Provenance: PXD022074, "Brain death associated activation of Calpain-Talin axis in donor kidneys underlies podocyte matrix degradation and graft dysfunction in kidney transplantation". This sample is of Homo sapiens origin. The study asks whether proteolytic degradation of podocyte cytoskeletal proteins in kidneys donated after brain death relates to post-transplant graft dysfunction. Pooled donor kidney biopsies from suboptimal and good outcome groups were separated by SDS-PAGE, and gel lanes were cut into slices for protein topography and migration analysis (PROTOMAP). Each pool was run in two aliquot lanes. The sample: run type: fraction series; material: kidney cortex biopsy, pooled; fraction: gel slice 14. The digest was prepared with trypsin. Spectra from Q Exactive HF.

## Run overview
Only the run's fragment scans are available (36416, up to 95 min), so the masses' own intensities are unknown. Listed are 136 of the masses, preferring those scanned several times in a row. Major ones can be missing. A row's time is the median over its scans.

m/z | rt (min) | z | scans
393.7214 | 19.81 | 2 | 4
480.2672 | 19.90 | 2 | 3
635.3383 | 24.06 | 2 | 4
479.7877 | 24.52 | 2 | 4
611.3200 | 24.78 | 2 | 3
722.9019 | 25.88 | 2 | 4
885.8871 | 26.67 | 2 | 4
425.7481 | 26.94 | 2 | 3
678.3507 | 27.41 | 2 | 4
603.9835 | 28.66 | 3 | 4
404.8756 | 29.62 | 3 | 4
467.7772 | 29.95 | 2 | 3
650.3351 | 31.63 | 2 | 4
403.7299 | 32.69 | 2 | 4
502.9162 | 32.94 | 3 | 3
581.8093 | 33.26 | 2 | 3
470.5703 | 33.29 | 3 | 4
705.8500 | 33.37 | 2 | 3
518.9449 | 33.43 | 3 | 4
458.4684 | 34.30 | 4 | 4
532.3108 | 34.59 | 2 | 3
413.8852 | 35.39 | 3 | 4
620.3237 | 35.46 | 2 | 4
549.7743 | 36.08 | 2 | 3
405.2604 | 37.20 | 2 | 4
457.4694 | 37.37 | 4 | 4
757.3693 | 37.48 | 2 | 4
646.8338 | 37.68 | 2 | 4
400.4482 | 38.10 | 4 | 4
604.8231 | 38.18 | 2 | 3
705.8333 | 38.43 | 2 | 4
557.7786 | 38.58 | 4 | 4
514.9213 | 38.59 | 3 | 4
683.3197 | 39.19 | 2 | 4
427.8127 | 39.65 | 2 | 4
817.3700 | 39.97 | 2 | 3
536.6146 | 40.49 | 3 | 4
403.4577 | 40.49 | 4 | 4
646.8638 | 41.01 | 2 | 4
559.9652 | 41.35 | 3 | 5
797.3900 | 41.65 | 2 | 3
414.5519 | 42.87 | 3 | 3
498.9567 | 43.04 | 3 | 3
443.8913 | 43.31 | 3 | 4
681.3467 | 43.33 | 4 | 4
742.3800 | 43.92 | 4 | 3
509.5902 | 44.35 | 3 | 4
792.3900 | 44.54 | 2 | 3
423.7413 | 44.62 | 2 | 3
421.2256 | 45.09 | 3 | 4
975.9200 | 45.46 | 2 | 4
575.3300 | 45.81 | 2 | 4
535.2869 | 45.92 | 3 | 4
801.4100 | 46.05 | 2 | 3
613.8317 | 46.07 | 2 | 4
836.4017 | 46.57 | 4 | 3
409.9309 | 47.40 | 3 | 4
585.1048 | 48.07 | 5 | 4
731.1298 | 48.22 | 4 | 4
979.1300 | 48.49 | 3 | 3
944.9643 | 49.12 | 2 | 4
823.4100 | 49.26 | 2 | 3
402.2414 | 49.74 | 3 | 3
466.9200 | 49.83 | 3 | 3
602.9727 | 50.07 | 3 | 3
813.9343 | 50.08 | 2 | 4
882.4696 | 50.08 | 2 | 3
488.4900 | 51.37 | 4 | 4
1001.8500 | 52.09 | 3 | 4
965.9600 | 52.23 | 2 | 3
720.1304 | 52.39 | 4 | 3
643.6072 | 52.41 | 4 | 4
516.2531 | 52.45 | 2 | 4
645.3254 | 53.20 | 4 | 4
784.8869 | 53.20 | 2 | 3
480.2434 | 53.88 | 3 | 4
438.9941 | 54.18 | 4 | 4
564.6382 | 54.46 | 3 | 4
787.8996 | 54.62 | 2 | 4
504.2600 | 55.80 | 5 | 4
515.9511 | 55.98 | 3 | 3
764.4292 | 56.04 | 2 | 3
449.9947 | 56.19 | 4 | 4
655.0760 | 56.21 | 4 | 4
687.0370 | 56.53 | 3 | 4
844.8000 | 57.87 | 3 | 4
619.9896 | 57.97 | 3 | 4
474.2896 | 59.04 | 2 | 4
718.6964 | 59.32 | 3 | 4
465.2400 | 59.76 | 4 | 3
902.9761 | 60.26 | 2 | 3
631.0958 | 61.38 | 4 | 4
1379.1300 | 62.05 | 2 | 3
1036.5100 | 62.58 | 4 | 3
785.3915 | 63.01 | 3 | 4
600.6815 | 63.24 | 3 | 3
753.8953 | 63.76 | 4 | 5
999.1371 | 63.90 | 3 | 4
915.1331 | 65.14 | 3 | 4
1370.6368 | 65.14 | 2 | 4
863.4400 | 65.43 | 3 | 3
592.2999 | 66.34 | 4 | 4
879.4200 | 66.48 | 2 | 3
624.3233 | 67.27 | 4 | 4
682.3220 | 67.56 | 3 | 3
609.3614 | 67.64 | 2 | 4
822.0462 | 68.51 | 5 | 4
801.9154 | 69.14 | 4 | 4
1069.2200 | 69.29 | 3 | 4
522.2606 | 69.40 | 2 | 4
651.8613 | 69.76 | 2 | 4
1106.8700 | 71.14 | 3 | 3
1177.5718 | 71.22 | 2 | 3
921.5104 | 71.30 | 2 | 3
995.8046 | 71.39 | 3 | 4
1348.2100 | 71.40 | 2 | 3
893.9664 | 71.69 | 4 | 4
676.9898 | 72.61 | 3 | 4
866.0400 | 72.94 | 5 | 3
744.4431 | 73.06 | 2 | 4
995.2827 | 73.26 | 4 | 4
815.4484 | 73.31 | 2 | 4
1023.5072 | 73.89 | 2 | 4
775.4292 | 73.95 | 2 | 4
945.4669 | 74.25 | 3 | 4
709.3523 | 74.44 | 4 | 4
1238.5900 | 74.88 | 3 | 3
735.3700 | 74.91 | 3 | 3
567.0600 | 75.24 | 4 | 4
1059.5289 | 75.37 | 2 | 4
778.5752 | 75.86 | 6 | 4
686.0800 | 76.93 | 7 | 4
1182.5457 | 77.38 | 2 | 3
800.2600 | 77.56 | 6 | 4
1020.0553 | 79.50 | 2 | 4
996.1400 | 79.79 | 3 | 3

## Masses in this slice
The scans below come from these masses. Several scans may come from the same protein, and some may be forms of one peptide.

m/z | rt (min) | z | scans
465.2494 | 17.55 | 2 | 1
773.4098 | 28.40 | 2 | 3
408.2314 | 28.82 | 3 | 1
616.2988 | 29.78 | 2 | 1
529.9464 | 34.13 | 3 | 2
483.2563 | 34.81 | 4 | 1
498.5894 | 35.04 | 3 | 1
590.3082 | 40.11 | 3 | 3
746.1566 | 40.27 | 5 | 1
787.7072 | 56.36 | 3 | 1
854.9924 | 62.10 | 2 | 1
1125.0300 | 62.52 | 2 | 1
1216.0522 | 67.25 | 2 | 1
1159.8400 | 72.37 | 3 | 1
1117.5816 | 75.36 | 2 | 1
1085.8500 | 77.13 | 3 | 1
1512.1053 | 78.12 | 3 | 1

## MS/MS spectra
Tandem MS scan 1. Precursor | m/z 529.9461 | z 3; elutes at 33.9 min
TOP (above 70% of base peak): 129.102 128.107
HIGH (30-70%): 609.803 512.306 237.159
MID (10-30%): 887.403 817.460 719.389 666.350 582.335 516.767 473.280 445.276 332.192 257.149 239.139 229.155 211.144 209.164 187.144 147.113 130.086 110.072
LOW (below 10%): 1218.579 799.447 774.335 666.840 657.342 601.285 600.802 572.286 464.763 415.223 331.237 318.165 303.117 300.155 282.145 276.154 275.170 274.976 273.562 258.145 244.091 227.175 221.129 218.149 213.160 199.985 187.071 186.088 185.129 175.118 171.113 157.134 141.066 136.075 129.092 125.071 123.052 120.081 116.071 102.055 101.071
Assigned peaks:
* 147.113 = y1 +K
* 218.149 = y2 +A
* 275.170 = y3 +G
* 332.192 = y4 +G
* 445.276 = y5 +L
* 582.335 = y6 +H
* 719.389 = y7 +H
* 516.767 = y10^2+ +GQQ
* 1218.579 = y12 +GE
* 609.803 = y12^2+
* 666.350 = y13^2+ +I
* 257.149 = b2 +[Acetyl]-LT
* 572.286 = b10^2+
* 657.342 = b12^2+ +LG
* 129.102 = y1-H2O
* 130.086 = y1-NH3
* 258.145 = y3-NH3
* 600.802 = y12-H2O^2+
* 601.285 = y12-NH3^2+
* 239.139 = b2-H2O
* 128.107 = a1
* 229.155 = a2
* 171.113 = internal IG
* 186.088 = internal GQ
* 187.071 = internal GE
* 244.091 = internal GEG
* 282.145 = internal IGE-H2O
* 300.155 = internal IGE
* 101.071 = imm. Q
* 102.055 = imm. E
* 110.072 = imm. H
Peptide call: [Acetyl]-LTIGEGQQHHLGGAK
Chance of being right: 85%
Close rivals: none of these [15%]
Source protein: Fibrinogen gamma chain (FGG, P02679)

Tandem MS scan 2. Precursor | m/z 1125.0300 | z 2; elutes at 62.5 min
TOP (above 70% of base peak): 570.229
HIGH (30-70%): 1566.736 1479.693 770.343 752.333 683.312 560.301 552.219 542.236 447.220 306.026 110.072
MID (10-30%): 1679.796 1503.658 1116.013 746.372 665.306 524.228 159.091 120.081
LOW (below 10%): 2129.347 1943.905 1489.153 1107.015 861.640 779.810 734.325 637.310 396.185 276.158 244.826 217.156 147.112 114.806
Assigned peaks:
* 147.112 = y1 +K
* 276.158 = y2 +E
* 447.220 = y4 +GN
* 560.301 = y5 +L
* 746.372 = y6 +W
* 1479.693 = y13
* 1566.736 = y14 +S
* 1679.796 = y15 +L
* 570.229 = b5
* 683.312 = b6 +L
* 770.343 = b7 +S
* 1503.658 = b14
* 752.333 = b14^2+
* 552.219 = b5-H2O
* 665.306 = b6-H2O
* 542.236 = a5
* 1116.013 = parent-H2O^2+
* 110.072 = imm. H
* 120.081 = imm. F
* 159.091 = imm. W
Peptide call: [Acetyl]-EGFGHLSPTGTTEFWLGNEK
Chance of being right: 30%
Close rivals: none of these [70%]
Source protein: Fibrinogen gamma chain (FGG, P02679), if the peptide is right

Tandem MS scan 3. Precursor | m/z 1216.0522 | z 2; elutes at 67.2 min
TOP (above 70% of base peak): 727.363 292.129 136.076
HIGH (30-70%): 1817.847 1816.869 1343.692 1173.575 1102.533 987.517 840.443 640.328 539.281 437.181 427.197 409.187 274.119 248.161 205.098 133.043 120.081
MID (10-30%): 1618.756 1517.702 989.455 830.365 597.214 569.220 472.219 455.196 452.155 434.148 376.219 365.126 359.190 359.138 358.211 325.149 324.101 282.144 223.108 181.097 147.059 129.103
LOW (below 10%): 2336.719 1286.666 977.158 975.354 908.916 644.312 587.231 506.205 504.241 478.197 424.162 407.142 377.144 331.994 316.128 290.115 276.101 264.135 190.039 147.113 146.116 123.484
Assigned peaks:
* 147.113 = y1 +K
* 248.161 = y2 +T
* 376.219 = y3 +Q
* 539.281 = y4 +Y
* 640.328 = y5 +T
* 727.363 = y6 +S
* 840.443 = y7 +L
* 987.517 = y8 +F
* 1102.533 = y9 +D
* 1173.575 = y10 +A
* 1286.666 = y11 +I
* 1343.692 = y12 +G
* 1517.702 = y13 +C[Propionamide]
* 1618.756 = y14 +T
* 1816.869 = y16 +PT
* 205.098 = b2 +FG
* 292.129 = b3 +S
* 455.196 = b4 +Y
* 129.103 = y1-H2O
* 358.211 = y3-H2O
* 359.190 = y3-NH3
* 274.119 = b3-H2O
* 437.181 = b4-H2O
* 597.214 = b5-H2O
* 264.135 = a3
* 427.197 = a4
* 276.101 = internal TC[Propionamide]
* 324.101 = internal YC[Carbamidomethyl]
* 359.138 = internal C[Carbamidomethyl]PT
* 120.081 = imm. F
* 133.043 = imm. C(cam)
* 136.076 = imm. Y
Peptide call: FGSYC[Carbamidomethyl]PTTC[Propionamide]GIADFLSTYQTK
Chance of being right: 85%
Close rivals: none of these [15%]
Source protein: Fibrinogen gamma chain (FGG, P02679)

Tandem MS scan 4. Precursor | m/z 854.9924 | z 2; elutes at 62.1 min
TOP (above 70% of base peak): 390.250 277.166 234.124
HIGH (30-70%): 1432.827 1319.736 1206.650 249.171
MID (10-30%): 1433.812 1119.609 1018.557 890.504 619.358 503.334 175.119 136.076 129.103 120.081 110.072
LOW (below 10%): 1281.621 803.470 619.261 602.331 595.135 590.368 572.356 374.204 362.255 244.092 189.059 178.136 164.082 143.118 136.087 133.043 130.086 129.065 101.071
Assigned peaks:
* 175.119 = y1 +R
* 619.358 = y5
* 803.470 = y7 +AI
* 890.504 = y8 +S
* 1018.557 = y9 +Q
* 1119.609 = y10 +T
* 1206.650 = y11 +S
* 1319.736 = y12 +I
* 1432.827 = y13 +L
* 277.166 = b2 +[Delta:H(2)C(2)]-IH
* 390.250 = b3 +L
* 503.334 = b4 +I
* 590.368 = b5 +S
* 602.331 = y5-NH3
* 572.356 = b5-H2O
* 249.171 = a2
* 362.255 = a3
* 101.071 = imm. Q
* 110.072 = imm. H
* 136.076 = imm. Y
Peptide call: [Delta:H(2)C(2)]-IHLISTQSAIPYALR
Chance of being right: 85%
Close rivals: none of these [15%]
Source protein: Fibrinogen gamma chain (FGG, P02679)

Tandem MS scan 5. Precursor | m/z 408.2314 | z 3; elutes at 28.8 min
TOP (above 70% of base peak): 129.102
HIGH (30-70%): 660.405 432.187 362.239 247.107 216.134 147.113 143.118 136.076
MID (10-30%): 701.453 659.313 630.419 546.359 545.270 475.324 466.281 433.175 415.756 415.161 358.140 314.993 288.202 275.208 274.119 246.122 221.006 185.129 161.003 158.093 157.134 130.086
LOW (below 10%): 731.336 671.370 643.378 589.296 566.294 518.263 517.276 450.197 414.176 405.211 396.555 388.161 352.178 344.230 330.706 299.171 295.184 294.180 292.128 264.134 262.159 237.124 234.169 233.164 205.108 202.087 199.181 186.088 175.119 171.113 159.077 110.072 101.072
Assigned peaks:
* 147.113 = y1 +K
* 275.208 = y2 +K
* 362.239 = y3 +S
* 475.324 = y4 +I
* 546.359 = y5 +A
* 660.405 = y6 +N
* 330.706 = y6^2+
* 415.756 = y8^2+ +GI
* 466.281 = y9^2+ +T
* 292.128 = b2 +QY
* 450.197 = b4 +TG
* 129.102 = y1-H2O
* 130.086 = y1-NH3
* 344.230 = y3-H2O
* 643.378 = y6-NH3
* 274.119 = b2-H2O
* 432.187 = b4-H2O
* 433.175 = b4-NH3
* 545.270 = b5-H2O
* 659.313 = b6-H2O
* 731.336 = b7-NH3
* 101.072 = a1
* 264.134 = a2
* 143.118 = internal GI-CO
* 157.134 = internal AI-CO
* 158.093 = internal NA-CO
* 159.077 = internal TG
* 171.113 = internal GI
* 185.129 = internal AI
* 186.088 = internal NA
* 216.134 = internal SK
* 299.171 = internal INA
* 136.076 = imm. Y
Peptide call: QYTGINAISKK
Chance of being right: 99%
Source protein: Actin-related protein 3 (ACTR3, P61158)

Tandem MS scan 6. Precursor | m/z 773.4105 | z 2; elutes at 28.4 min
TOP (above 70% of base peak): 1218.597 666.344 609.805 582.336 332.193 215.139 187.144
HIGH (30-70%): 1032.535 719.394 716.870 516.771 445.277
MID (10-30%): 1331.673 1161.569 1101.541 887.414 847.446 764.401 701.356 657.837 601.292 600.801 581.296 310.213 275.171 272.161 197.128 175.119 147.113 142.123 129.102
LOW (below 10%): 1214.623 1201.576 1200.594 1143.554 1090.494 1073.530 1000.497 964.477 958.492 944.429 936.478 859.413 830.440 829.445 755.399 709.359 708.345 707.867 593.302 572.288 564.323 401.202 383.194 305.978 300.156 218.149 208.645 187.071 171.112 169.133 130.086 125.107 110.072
Against scan 1, this peptide measures about 42.01 Da lighter. Recurring here: scan 1's y4, y5, y6, y7, y10^2+, y12, y12^2+ and y13^2+. Moved by the same mass: scan 1's b2 to 215.139.
Assigned peaks:
* 147.113 = y1 +K
* 218.149 = y2 +A
* 275.171 = y3 +G
* 332.193 = y4 +G
* 445.277 = y5 +L
* 582.336 = y6 +H
* 719.394 = y7 +H
* 847.446 = y8 +Q
* 1032.535 = y10 +GQ
* 516.771 = y10^2+
* 1161.569 = y11 +E
* 581.296 = y11^2+
* 1218.597 = y12 +G
* 609.805 = y12^2+
* 1331.673 = y13 +I
* 666.344 = y13^2+
* 716.870 = y14^2+ +T
* 215.139 = b2 +LT
* 964.477 = b9
* 1101.541 = b10 +H
* 1214.623 = b11 +L
* 129.102 = y1-H2O
* 130.086 = y1-NH3
* 958.492 = y9-NH3
* 1143.554 = y11-H2O
* 572.288 = y11-H2O^2+
* 1200.594 = y12-H2O
* 1201.576 = y12-NH3
* 600.801 = y12-H2O^2+
* 601.292 = y12-NH3^2+
* 657.837 = y13-NH3^2+
* 707.867 = y14-H2O^2+
* 197.128 = b2-H2O
* 310.213 = b3-H2O
* 187.144 = a2
* 764.401 = parent-H2O^2+
* 171.112 = internal IG
* 187.071 = internal GE
* 272.161 = internal TIG
* 300.156 = internal IGE
* 401.202 = internal TIGE
* 110.072 = imm. H
Peptide call: LTIGEGQQHHLGGAK
Chance of being right: 99%
Source protein: Fibrinogen gamma chain (FGG, P02679)

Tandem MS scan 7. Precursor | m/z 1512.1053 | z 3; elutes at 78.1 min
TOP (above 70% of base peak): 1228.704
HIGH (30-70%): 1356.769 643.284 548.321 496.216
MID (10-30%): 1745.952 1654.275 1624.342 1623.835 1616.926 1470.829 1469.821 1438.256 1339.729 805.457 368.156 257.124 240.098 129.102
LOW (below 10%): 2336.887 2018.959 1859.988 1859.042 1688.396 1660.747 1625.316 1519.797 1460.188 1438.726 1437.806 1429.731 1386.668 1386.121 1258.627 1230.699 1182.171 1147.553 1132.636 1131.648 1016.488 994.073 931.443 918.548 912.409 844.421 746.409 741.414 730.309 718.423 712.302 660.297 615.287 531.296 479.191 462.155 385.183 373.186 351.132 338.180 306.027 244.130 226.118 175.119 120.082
Assigned peaks:
* 175.119 = y1 +R
* 338.180 = y2 +Y
* 548.321 = y4 +PI
* 718.423 = y6 +GI
* 805.457 = y7 +S
* 918.548 = y8 +I
* 1131.648 = y10 +NV
* 1228.704 = y11 +P
* 1356.769 = y12 +Q
* 1469.821 = y13 +I
* 1616.926 = y14 +F
* 1745.952 = y15 +E
* 1859.042 = y16 +L
* 994.073 = y17^2+ +K
* 1623.835 = y29^2+
* 240.098 = b2 +[Gln->pyro-Glu]-QQ
* 368.156 = b3 +Q
* 496.216 = b4 +Q
* 643.284 = b5 +F
* 730.309 = b6 +S
* 1660.747 = b14
* 531.296 = y4-NH3
* 1339.729 = y12-NH3
* 351.132 = b3-NH3
* 479.191 = b4-NH3
* 712.302 = b6-H2O
* 912.409 = b8-H2O
* 1386.668 = b25-NH3^2+
* 615.287 = a5
* 226.118 = internal PQ
* 244.130 = internal DK
* 257.124 = internal QQ
* 373.186 = internal PQF
* 385.183 = internal QQQ
* 120.082 = imm. F
* 1470.829 = y13 M+1
* 1624.342 = y29^2+ M+1
Peptide call: [Gln->pyro-Glu]-QQQQFSSLDDKPQFPGASAEFIDKLEFIQPNVISGIPIYR
Chance of being right: 99%
Source protein: 2-oxoisovalerate dehydrogenase subunit alpha, mitochondrial (BCKDHA, P12694)

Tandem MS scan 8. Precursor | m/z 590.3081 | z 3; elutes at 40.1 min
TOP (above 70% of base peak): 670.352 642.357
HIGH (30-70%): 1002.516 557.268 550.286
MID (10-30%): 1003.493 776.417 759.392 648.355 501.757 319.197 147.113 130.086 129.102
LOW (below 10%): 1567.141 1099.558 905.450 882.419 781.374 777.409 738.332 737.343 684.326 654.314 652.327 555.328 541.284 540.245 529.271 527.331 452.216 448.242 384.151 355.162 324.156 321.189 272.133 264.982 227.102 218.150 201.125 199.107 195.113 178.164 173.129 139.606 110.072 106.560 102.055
Assigned peaks:
* 147.113 = y1 +K
* 218.150 = y2 +A
* 319.197 = y3 +T
* 448.242 = y4 +E
* 648.355 = y6 +SL
* 776.417 = y7 +Q
* 905.450 = y8 +E
* 1002.516 = y9 +P
* 501.757 = y9^2+
* 1099.558 = y10 +P
* 550.286 = y10^2+
* 272.133 = b2 +DR
* 557.268 = b5 +EVG
* 670.352 = b6 +I
* 129.102 = y1-H2O
* 130.086 = y1-NH3
* 201.125 = y2-NH3
* 759.392 = y7-NH3
* 541.284 = y10-H2O^2+
* 384.151 = b3-NH3
* 540.245 = b5-NH3
* 652.327 = b12-H2O^2+
* 529.271 = a5
* 642.357 = a6
* 195.113 = internal PP
* 199.107 = internal PE-CO
* 227.102 = internal PE
* 324.156 = internal PPE
* 355.162 = internal PEQ
* 452.216 = internal PPEQ
* 102.055 = imm. E
Peptide call: DREVGIPPEQSLETAK
Chance of being right: 99%
Source protein: Actin-related protein 3 (ACTR3, P61158)

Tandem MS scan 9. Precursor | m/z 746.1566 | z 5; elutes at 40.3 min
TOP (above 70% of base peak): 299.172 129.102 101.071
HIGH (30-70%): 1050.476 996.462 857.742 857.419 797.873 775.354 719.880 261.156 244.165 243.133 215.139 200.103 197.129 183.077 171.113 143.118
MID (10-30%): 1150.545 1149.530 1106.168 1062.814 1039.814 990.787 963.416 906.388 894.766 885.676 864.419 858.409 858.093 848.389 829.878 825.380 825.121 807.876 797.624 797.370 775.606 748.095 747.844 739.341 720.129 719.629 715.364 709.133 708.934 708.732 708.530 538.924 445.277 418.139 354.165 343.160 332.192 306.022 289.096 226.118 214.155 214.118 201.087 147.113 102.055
Assigned peaks:
* 147.113 = y1 +K
* 261.156 = y2 +N
* 332.192 = y3 +A
* 445.277 = y4 +I
* 848.389 = y7 +C[Carbamidomethyl]QD
* 963.416 = y8 +D
* 739.341 = y13^2+
* 807.876 = y14^2+ +H
* 538.924 = y14^3+
* 864.419 = y15^2+ +I
* 996.462 = y25^3+
* 1062.814 = y27^3+ +AQ
* 171.113 = b2 +VA
* 299.172 = b3 +Q
* 129.102 = y1-H2O
* 143.118 = a2
* 101.071 = imm. Q
* 102.055 = imm. E
Peptide call: VAQLEAQC[Carbamidomethyl]QE[Methyl]PC[Carbamidomethyl]KDTVQIHDITGKDC[Carbamidomethyl]QDIANK
Chance of being right: 10%
Close rivals: VAQLE[Methyl]AQC[Carbamidomethyl]QEPC[Carbamidomethyl]KDTVQIHDITGKDC[Carbamidomethyl]QDIANK [10%]; VAQLEAQC[Carbamidomethyl]QEPC[Carbamidomethyl]KD[Methyl]TVQIHDITGKDC[Carbamidomethyl]QDIANK [10%]; VAQLEAQC[Carbamidomethyl]QEPC[Carbamidomethyl]K[Methyl]DTVQIHDITGKDC[Carbamidomethyl]QDIANK [5%]; none of these [65%]
The doubt is over which residue is modified.
Source protein: Fibrinogen gamma chain (FGG, P02679), if the peptide is right

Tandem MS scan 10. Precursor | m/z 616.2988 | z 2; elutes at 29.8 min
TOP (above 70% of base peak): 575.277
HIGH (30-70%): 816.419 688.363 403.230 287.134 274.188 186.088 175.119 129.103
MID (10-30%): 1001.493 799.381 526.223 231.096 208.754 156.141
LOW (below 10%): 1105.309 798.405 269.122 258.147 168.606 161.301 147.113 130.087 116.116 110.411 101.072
Assigned peaks:
* 175.119 = y1 +R
* 274.188 = y2 +V
* 403.230 = y3 +E
* 575.277 = y5 +GD
* 688.363 = y6 +I
* 816.419 = y7 +Q
* 1001.493 = y9 +GQ
* 231.096 = b2 +ET
* 798.405 = y7-H2O
* 799.381 = y7-NH3
* 526.223 = b5-H2O
* 186.088 = internal GQ
* 269.122 = internal TGQ-H2O
* 287.134 = internal TGQ
* 101.072 = imm. Q
Peptide call: ETGQQIGDEVR
Chance of being right: 99%
Source protein: Egl nine homolog 1 (EGLN1, Q9GZT9)

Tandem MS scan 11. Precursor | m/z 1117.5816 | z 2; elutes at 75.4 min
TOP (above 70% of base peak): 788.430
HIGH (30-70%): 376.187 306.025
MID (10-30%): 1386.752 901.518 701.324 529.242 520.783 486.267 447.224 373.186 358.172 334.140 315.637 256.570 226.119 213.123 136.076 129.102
Assigned peaks:
* 788.430 = y7
* 901.518 = y8 +I
* 213.123 = b2 +[Acetyl]-LG
* 376.187 = b3 +Y
* 447.224 = b4 +A
* 129.102 = y1-H2O
* 358.172 = b3-H2O
* 701.324 = b7-H2O
* 226.119 = internal PQ
* 373.186 = internal PQF
* 486.267 = internal PQFI
* 529.242 = internal PSC[Carbamidomethyl]IA
* 136.076 = imm. Y
Peptide call: [Acetyl]-LGYAGNTEPQFIIPSC[Carbamidomethyl]IAIK
Chance of being right: 40%
Close rivals: none of these [60%]
Source protein: Actin-related protein 3 (ACTR3, P61158), if the peptide is right

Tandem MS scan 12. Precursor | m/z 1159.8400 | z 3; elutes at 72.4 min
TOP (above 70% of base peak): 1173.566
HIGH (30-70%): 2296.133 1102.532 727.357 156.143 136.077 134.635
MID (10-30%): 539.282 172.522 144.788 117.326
Against scan 3, the neutral mass is about 1046.41 Da heavier. Recurring here: that scan's y4, y6, y9 and y10.
Assigned peaks:
* 539.282 = y4
* 727.357 = y6 +ST
* 1102.532 = y9 +DFL
* 1173.566 = y10 +A
* 136.077 = imm. Y
Peptide call: NC[Carbamidomethyl]C[Carbamidomethyl]ILDERFGSYC[Carbamidomethyl]PTTC[Carbamidomethyl]GIADFLSTYQTK
Chance of being right: 60%
Close rivals: none of these [40%]
Source protein: Fibrinogen gamma chain (FGG, P02679), if the peptide is right

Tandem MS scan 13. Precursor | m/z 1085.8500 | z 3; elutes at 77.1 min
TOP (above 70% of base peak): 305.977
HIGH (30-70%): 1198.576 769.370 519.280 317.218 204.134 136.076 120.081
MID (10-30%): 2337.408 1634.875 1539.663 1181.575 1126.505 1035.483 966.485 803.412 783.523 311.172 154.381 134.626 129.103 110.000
Assigned peaks:
* 204.134 = y2 +GK
* 317.218 = y3 +L
* 519.280 = y5 +SD
* 803.412 = y8 +GNI
* 966.485 = y9 +Y
* 1126.505 = y10 +C[Carbamidomethyl]
* 1035.483 = b9
* 1198.576 = b10 +Y
* 769.370 = b13^2+ +PLE
* 129.103 = y1-H2O
* 120.081 = imm. F
* 136.076 = imm. Y
Peptide call: EAGVLMYRDYPLELFMAQC[Carbamidomethyl]YGNISDLGK via the M+2 peak
Chance of being right: 85%
Close rivals: EAGVLMYRDYPLELFMAQ[Deamidated]C[Carbamidomethyl]YGNISDLGK via the M+1 peak [5%]
A deamidated peptide is hard to tell from a heavier isotope of the unmodified one.
Source protein: 2-oxoisovalerate dehydrogenase subunit alpha, mitochondrial (BCKDHA, P12694)

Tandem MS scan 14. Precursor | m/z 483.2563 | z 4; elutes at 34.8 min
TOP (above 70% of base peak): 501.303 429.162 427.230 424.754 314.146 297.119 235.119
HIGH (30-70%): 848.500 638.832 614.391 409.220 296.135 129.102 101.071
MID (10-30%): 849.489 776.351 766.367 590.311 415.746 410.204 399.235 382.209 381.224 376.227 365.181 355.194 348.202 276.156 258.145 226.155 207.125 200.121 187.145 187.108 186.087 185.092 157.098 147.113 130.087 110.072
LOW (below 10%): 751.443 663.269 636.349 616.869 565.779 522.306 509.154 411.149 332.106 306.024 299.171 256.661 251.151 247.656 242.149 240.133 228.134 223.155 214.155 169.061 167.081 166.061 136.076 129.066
Assigned peaks:
* 147.113 = y1 +K
* 276.156 = y2 +E
* 501.303 = y4 +PK
* 614.391 = y5 +L
* 751.443 = y6 +H
* 376.227 = y6^2+
* 848.500 = y7 +P
* 424.754 = y7^2+
* 590.311 = y10^2+ +SED
* 638.832 = y11^2+ +P
* 186.087 = b2 +QG
* 314.146 = b3 +Q
* 427.230 = b4 +I
* 129.102 = y1-H2O
* 130.087 = y1-NH3
* 258.145 = y2-H2O
* 242.149 = y4-H2O^2+
* 415.746 = y7-H2O^2+
* 169.061 = b2-NH3
* 296.135 = b3-H2O
* 297.119 = b3-NH3
* 409.220 = b4-H2O
* 410.204 = b4-NH3
* 522.306 = b5-H2O
* 636.349 = b6-H2O
* 101.071 = a1
* 399.235 = a4
* 157.098 = internal PS-CO
* 167.081 = internal PS-H2O
* 185.092 = internal PS
* 207.125 = internal PH-CO
* 223.155 = internal HL-CO
* 226.155 = internal PK
* 228.134 = internal IN
* 235.119 = internal PH
* 251.151 = internal HL
* 299.171 = internal GQI
* 348.202 = internal PHL
* 429.162 = internal PSED
* 663.269 = internal PSEDPH
* 110.072 = imm. H
Peptide call: QGQIINPSEDPHLPKEK
Chance of being right: 99%
Source protein: 2-oxoisovalerate dehydrogenase subunit alpha, mitochondrial (BCKDHA, P12694)

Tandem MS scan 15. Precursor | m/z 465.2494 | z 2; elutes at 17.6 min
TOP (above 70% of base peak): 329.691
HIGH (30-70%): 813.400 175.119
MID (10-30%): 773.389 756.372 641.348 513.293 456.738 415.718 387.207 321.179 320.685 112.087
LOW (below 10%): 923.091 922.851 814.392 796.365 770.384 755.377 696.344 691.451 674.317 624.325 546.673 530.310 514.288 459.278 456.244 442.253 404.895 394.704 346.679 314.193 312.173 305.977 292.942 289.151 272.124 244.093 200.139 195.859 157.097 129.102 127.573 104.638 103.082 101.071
Assigned peaks:
* 175.119 = y1 +R
* 459.278 = y3 +QR
* 530.310 = y4 +A
* 329.691 = y5^2+ +Q
* 387.207 = y6^2+ +D
* 415.718 = y7^2+ +G
* 157.097 = b2 +VG
* 272.124 = b3 +D
* 755.377 = b7
* 314.193 = y2-NH3
* 442.253 = y3-NH3
* 513.293 = y4-NH3
* 641.348 = y5-NH3
* 321.179 = y5-NH3^2+
* 756.372 = y6-NH3
* 813.400 = y7-NH3
* 129.102 = a2
* 456.244 = parent-H2O^2+
* 456.738 = parent-NH3^2+
* 244.093 = internal DQ
* 101.071 = imm. Q
* 112.087 = imm. R-NH3
Peptide call: VGDQAQRR
Chance of being right: 99%
Source protein: Actin-related protein 3 (ACTR3, P61158)

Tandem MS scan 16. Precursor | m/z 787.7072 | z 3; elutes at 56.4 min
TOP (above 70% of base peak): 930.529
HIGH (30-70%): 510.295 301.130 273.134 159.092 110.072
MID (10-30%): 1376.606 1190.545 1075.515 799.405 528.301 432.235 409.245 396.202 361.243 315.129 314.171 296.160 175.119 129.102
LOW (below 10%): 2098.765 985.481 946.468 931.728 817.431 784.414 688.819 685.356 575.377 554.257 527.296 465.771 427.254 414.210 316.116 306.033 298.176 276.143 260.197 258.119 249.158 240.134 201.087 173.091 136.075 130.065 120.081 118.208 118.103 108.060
Assigned peaks:
* 175.119 = y1 +R
* 432.235 = y3 +AW
* 817.431 = y6 +QEK
* 946.468 = y7 +E
* 1075.515 = y8 +E
* 1190.545 = y9 +D
* 1376.606 = y10 +W
* 688.819 = y10^2+
* 301.130 = b2 +HY
* 414.210 = b3 +L
* 527.296 = b4 +L
* 799.405 = b7 +SQG
* 985.481 = b8 +W
* 396.202 = b3-H2O
* 273.134 = a2
* 110.072 = imm. H
* 136.075 = imm. Y
* 159.092 = imm. W
Peptide call: HYLLSQGWWDEEQEKAWR
Chance of being right: 99%
Source protein: 2-oxoisovalerate dehydrogenase subunit alpha, mitochondrial (BCKDHA, P12694)

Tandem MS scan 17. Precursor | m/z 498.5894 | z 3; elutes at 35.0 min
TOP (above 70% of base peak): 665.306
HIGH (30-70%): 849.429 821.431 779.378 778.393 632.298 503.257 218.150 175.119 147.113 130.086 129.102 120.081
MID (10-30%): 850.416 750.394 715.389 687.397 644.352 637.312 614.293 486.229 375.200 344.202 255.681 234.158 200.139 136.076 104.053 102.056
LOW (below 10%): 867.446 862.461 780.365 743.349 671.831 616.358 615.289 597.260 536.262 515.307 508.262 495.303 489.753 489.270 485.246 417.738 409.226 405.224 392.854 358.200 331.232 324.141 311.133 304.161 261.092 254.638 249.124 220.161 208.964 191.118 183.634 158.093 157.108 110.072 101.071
Assigned peaks:
* 175.119 = y1 +R
* 304.161 = y2 +E
* 375.200 = y3 +A
* 503.257 = y4 +Q
* 632.298 = y5 +E
* 779.378 = y6 +F
* 850.416 = y7 +A
* 515.307 = b4
* 644.352 = b5 +E
* 715.389 = b6 +A
* 358.200 = b6^2+
* 862.461 = b7 +F
* 157.108 = y1-H2O
* 158.093 = y1-NH3
* 485.246 = y4-H2O
* 486.229 = y4-NH3
* 614.293 = y5-H2O
* 183.634 = b3-H2O^2+
* 616.358 = a5
* 687.397 = a6
* 101.071 = imm. Q
* 102.056 = imm. E
* 104.053 = imm. M
* 120.081 = imm. F
Peptide call: RKVMEAFEQAER
Chance of being right: 99%
Source protein: 2-oxoisovalerate dehydrogenase subunit alpha, mitochondrial (BCKDHA, P12694)

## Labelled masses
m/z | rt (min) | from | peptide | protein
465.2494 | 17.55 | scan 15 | VGDQAQRR | ACTR3
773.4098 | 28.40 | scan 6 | LTIGEGQQHHLGGAK | FGG
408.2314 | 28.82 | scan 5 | QYTGINAISKK | ACTR3
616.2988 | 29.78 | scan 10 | ETGQQIGDEVR | EGLN1
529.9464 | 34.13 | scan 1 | [Acetyl]-LTIGEGQQHHLGGAK | FGG
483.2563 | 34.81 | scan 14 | QGQIINPSEDPHLPKEK | BCKDHA
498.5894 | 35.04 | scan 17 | RKVMEAFEQAER | BCKDHA
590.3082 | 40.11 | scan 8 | DREVGIPPEQSLETAK | ACTR3
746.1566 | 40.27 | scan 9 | VAQLEAQC[Carbamidomethyl]QE[Methyl]PC[Carbamidomethyl]KDTVQIHDITGKDC[Carbamidomethyl]QDIANK (only a guess) | FGG, if the peptide is right
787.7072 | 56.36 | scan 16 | HYLLSQGWWDEEQEKAWR | BCKDHA
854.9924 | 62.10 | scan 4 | [Delta:H(2)C(2)]-IHLISTQSAIPYALR | FGG
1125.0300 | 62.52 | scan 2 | [Acetyl]-EGFGHLSPTGTTEFWLGNEK (only a guess) | FGG, if the peptide is right
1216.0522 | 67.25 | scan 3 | FGSYC[Carbamidomethyl]PTTC[Propionamide]GIADFLSTYQTK | FGG
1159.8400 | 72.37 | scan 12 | NC[Carbamidomethyl]C[Carbamidomethyl]ILDERFGSYC[Carbamidomethyl]PTTC[Carbamidomethyl]GIADFLSTYQTK (uncertain) | FGG, if the peptide is right
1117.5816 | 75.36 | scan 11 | [Acetyl]-LGYAGNTEPQFIIPSC[Carbamidomethyl]IAIK (only a guess) | ACTR3, if the peptide is right
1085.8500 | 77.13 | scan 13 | EAGVLMYRDYPLELFMAQC[Carbamidomethyl]YGNISDLGK via the M+2 peak | BCKDHA
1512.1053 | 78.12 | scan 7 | [Gln->pyro-Glu]-QQQQFSSLDDKPQFPGASAEFIDKLEFIQPNVISGIPIYR | BCKDHA

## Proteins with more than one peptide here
- Scans 1, 3, 4 and 6: 3 peptides of Fibrinogen gamma chain (FGG, P02679). These scans cover residues 41-61, 259-273 and 418-432 of its 453 residues. Scans 2, 9 and 12 may belong here too.
- Scans 5, 8 and 15: 3 peptides of Actin-related protein 3 (ACTR3, P61158). These scans cover residues 43-50, 210-225 and 255-265 of its 418 residues. Scan 11 may belong here too.
- Scans 7, 13, 14, 16 and 17: 5 peptides of 2-oxoisovalerate dehydrogenase subunit alpha, mitochondrial (BCKDHA, P12694). These scans cover residues 41-80, 85-101, 160-187, 366-383 and 388-399 of its 445 residues.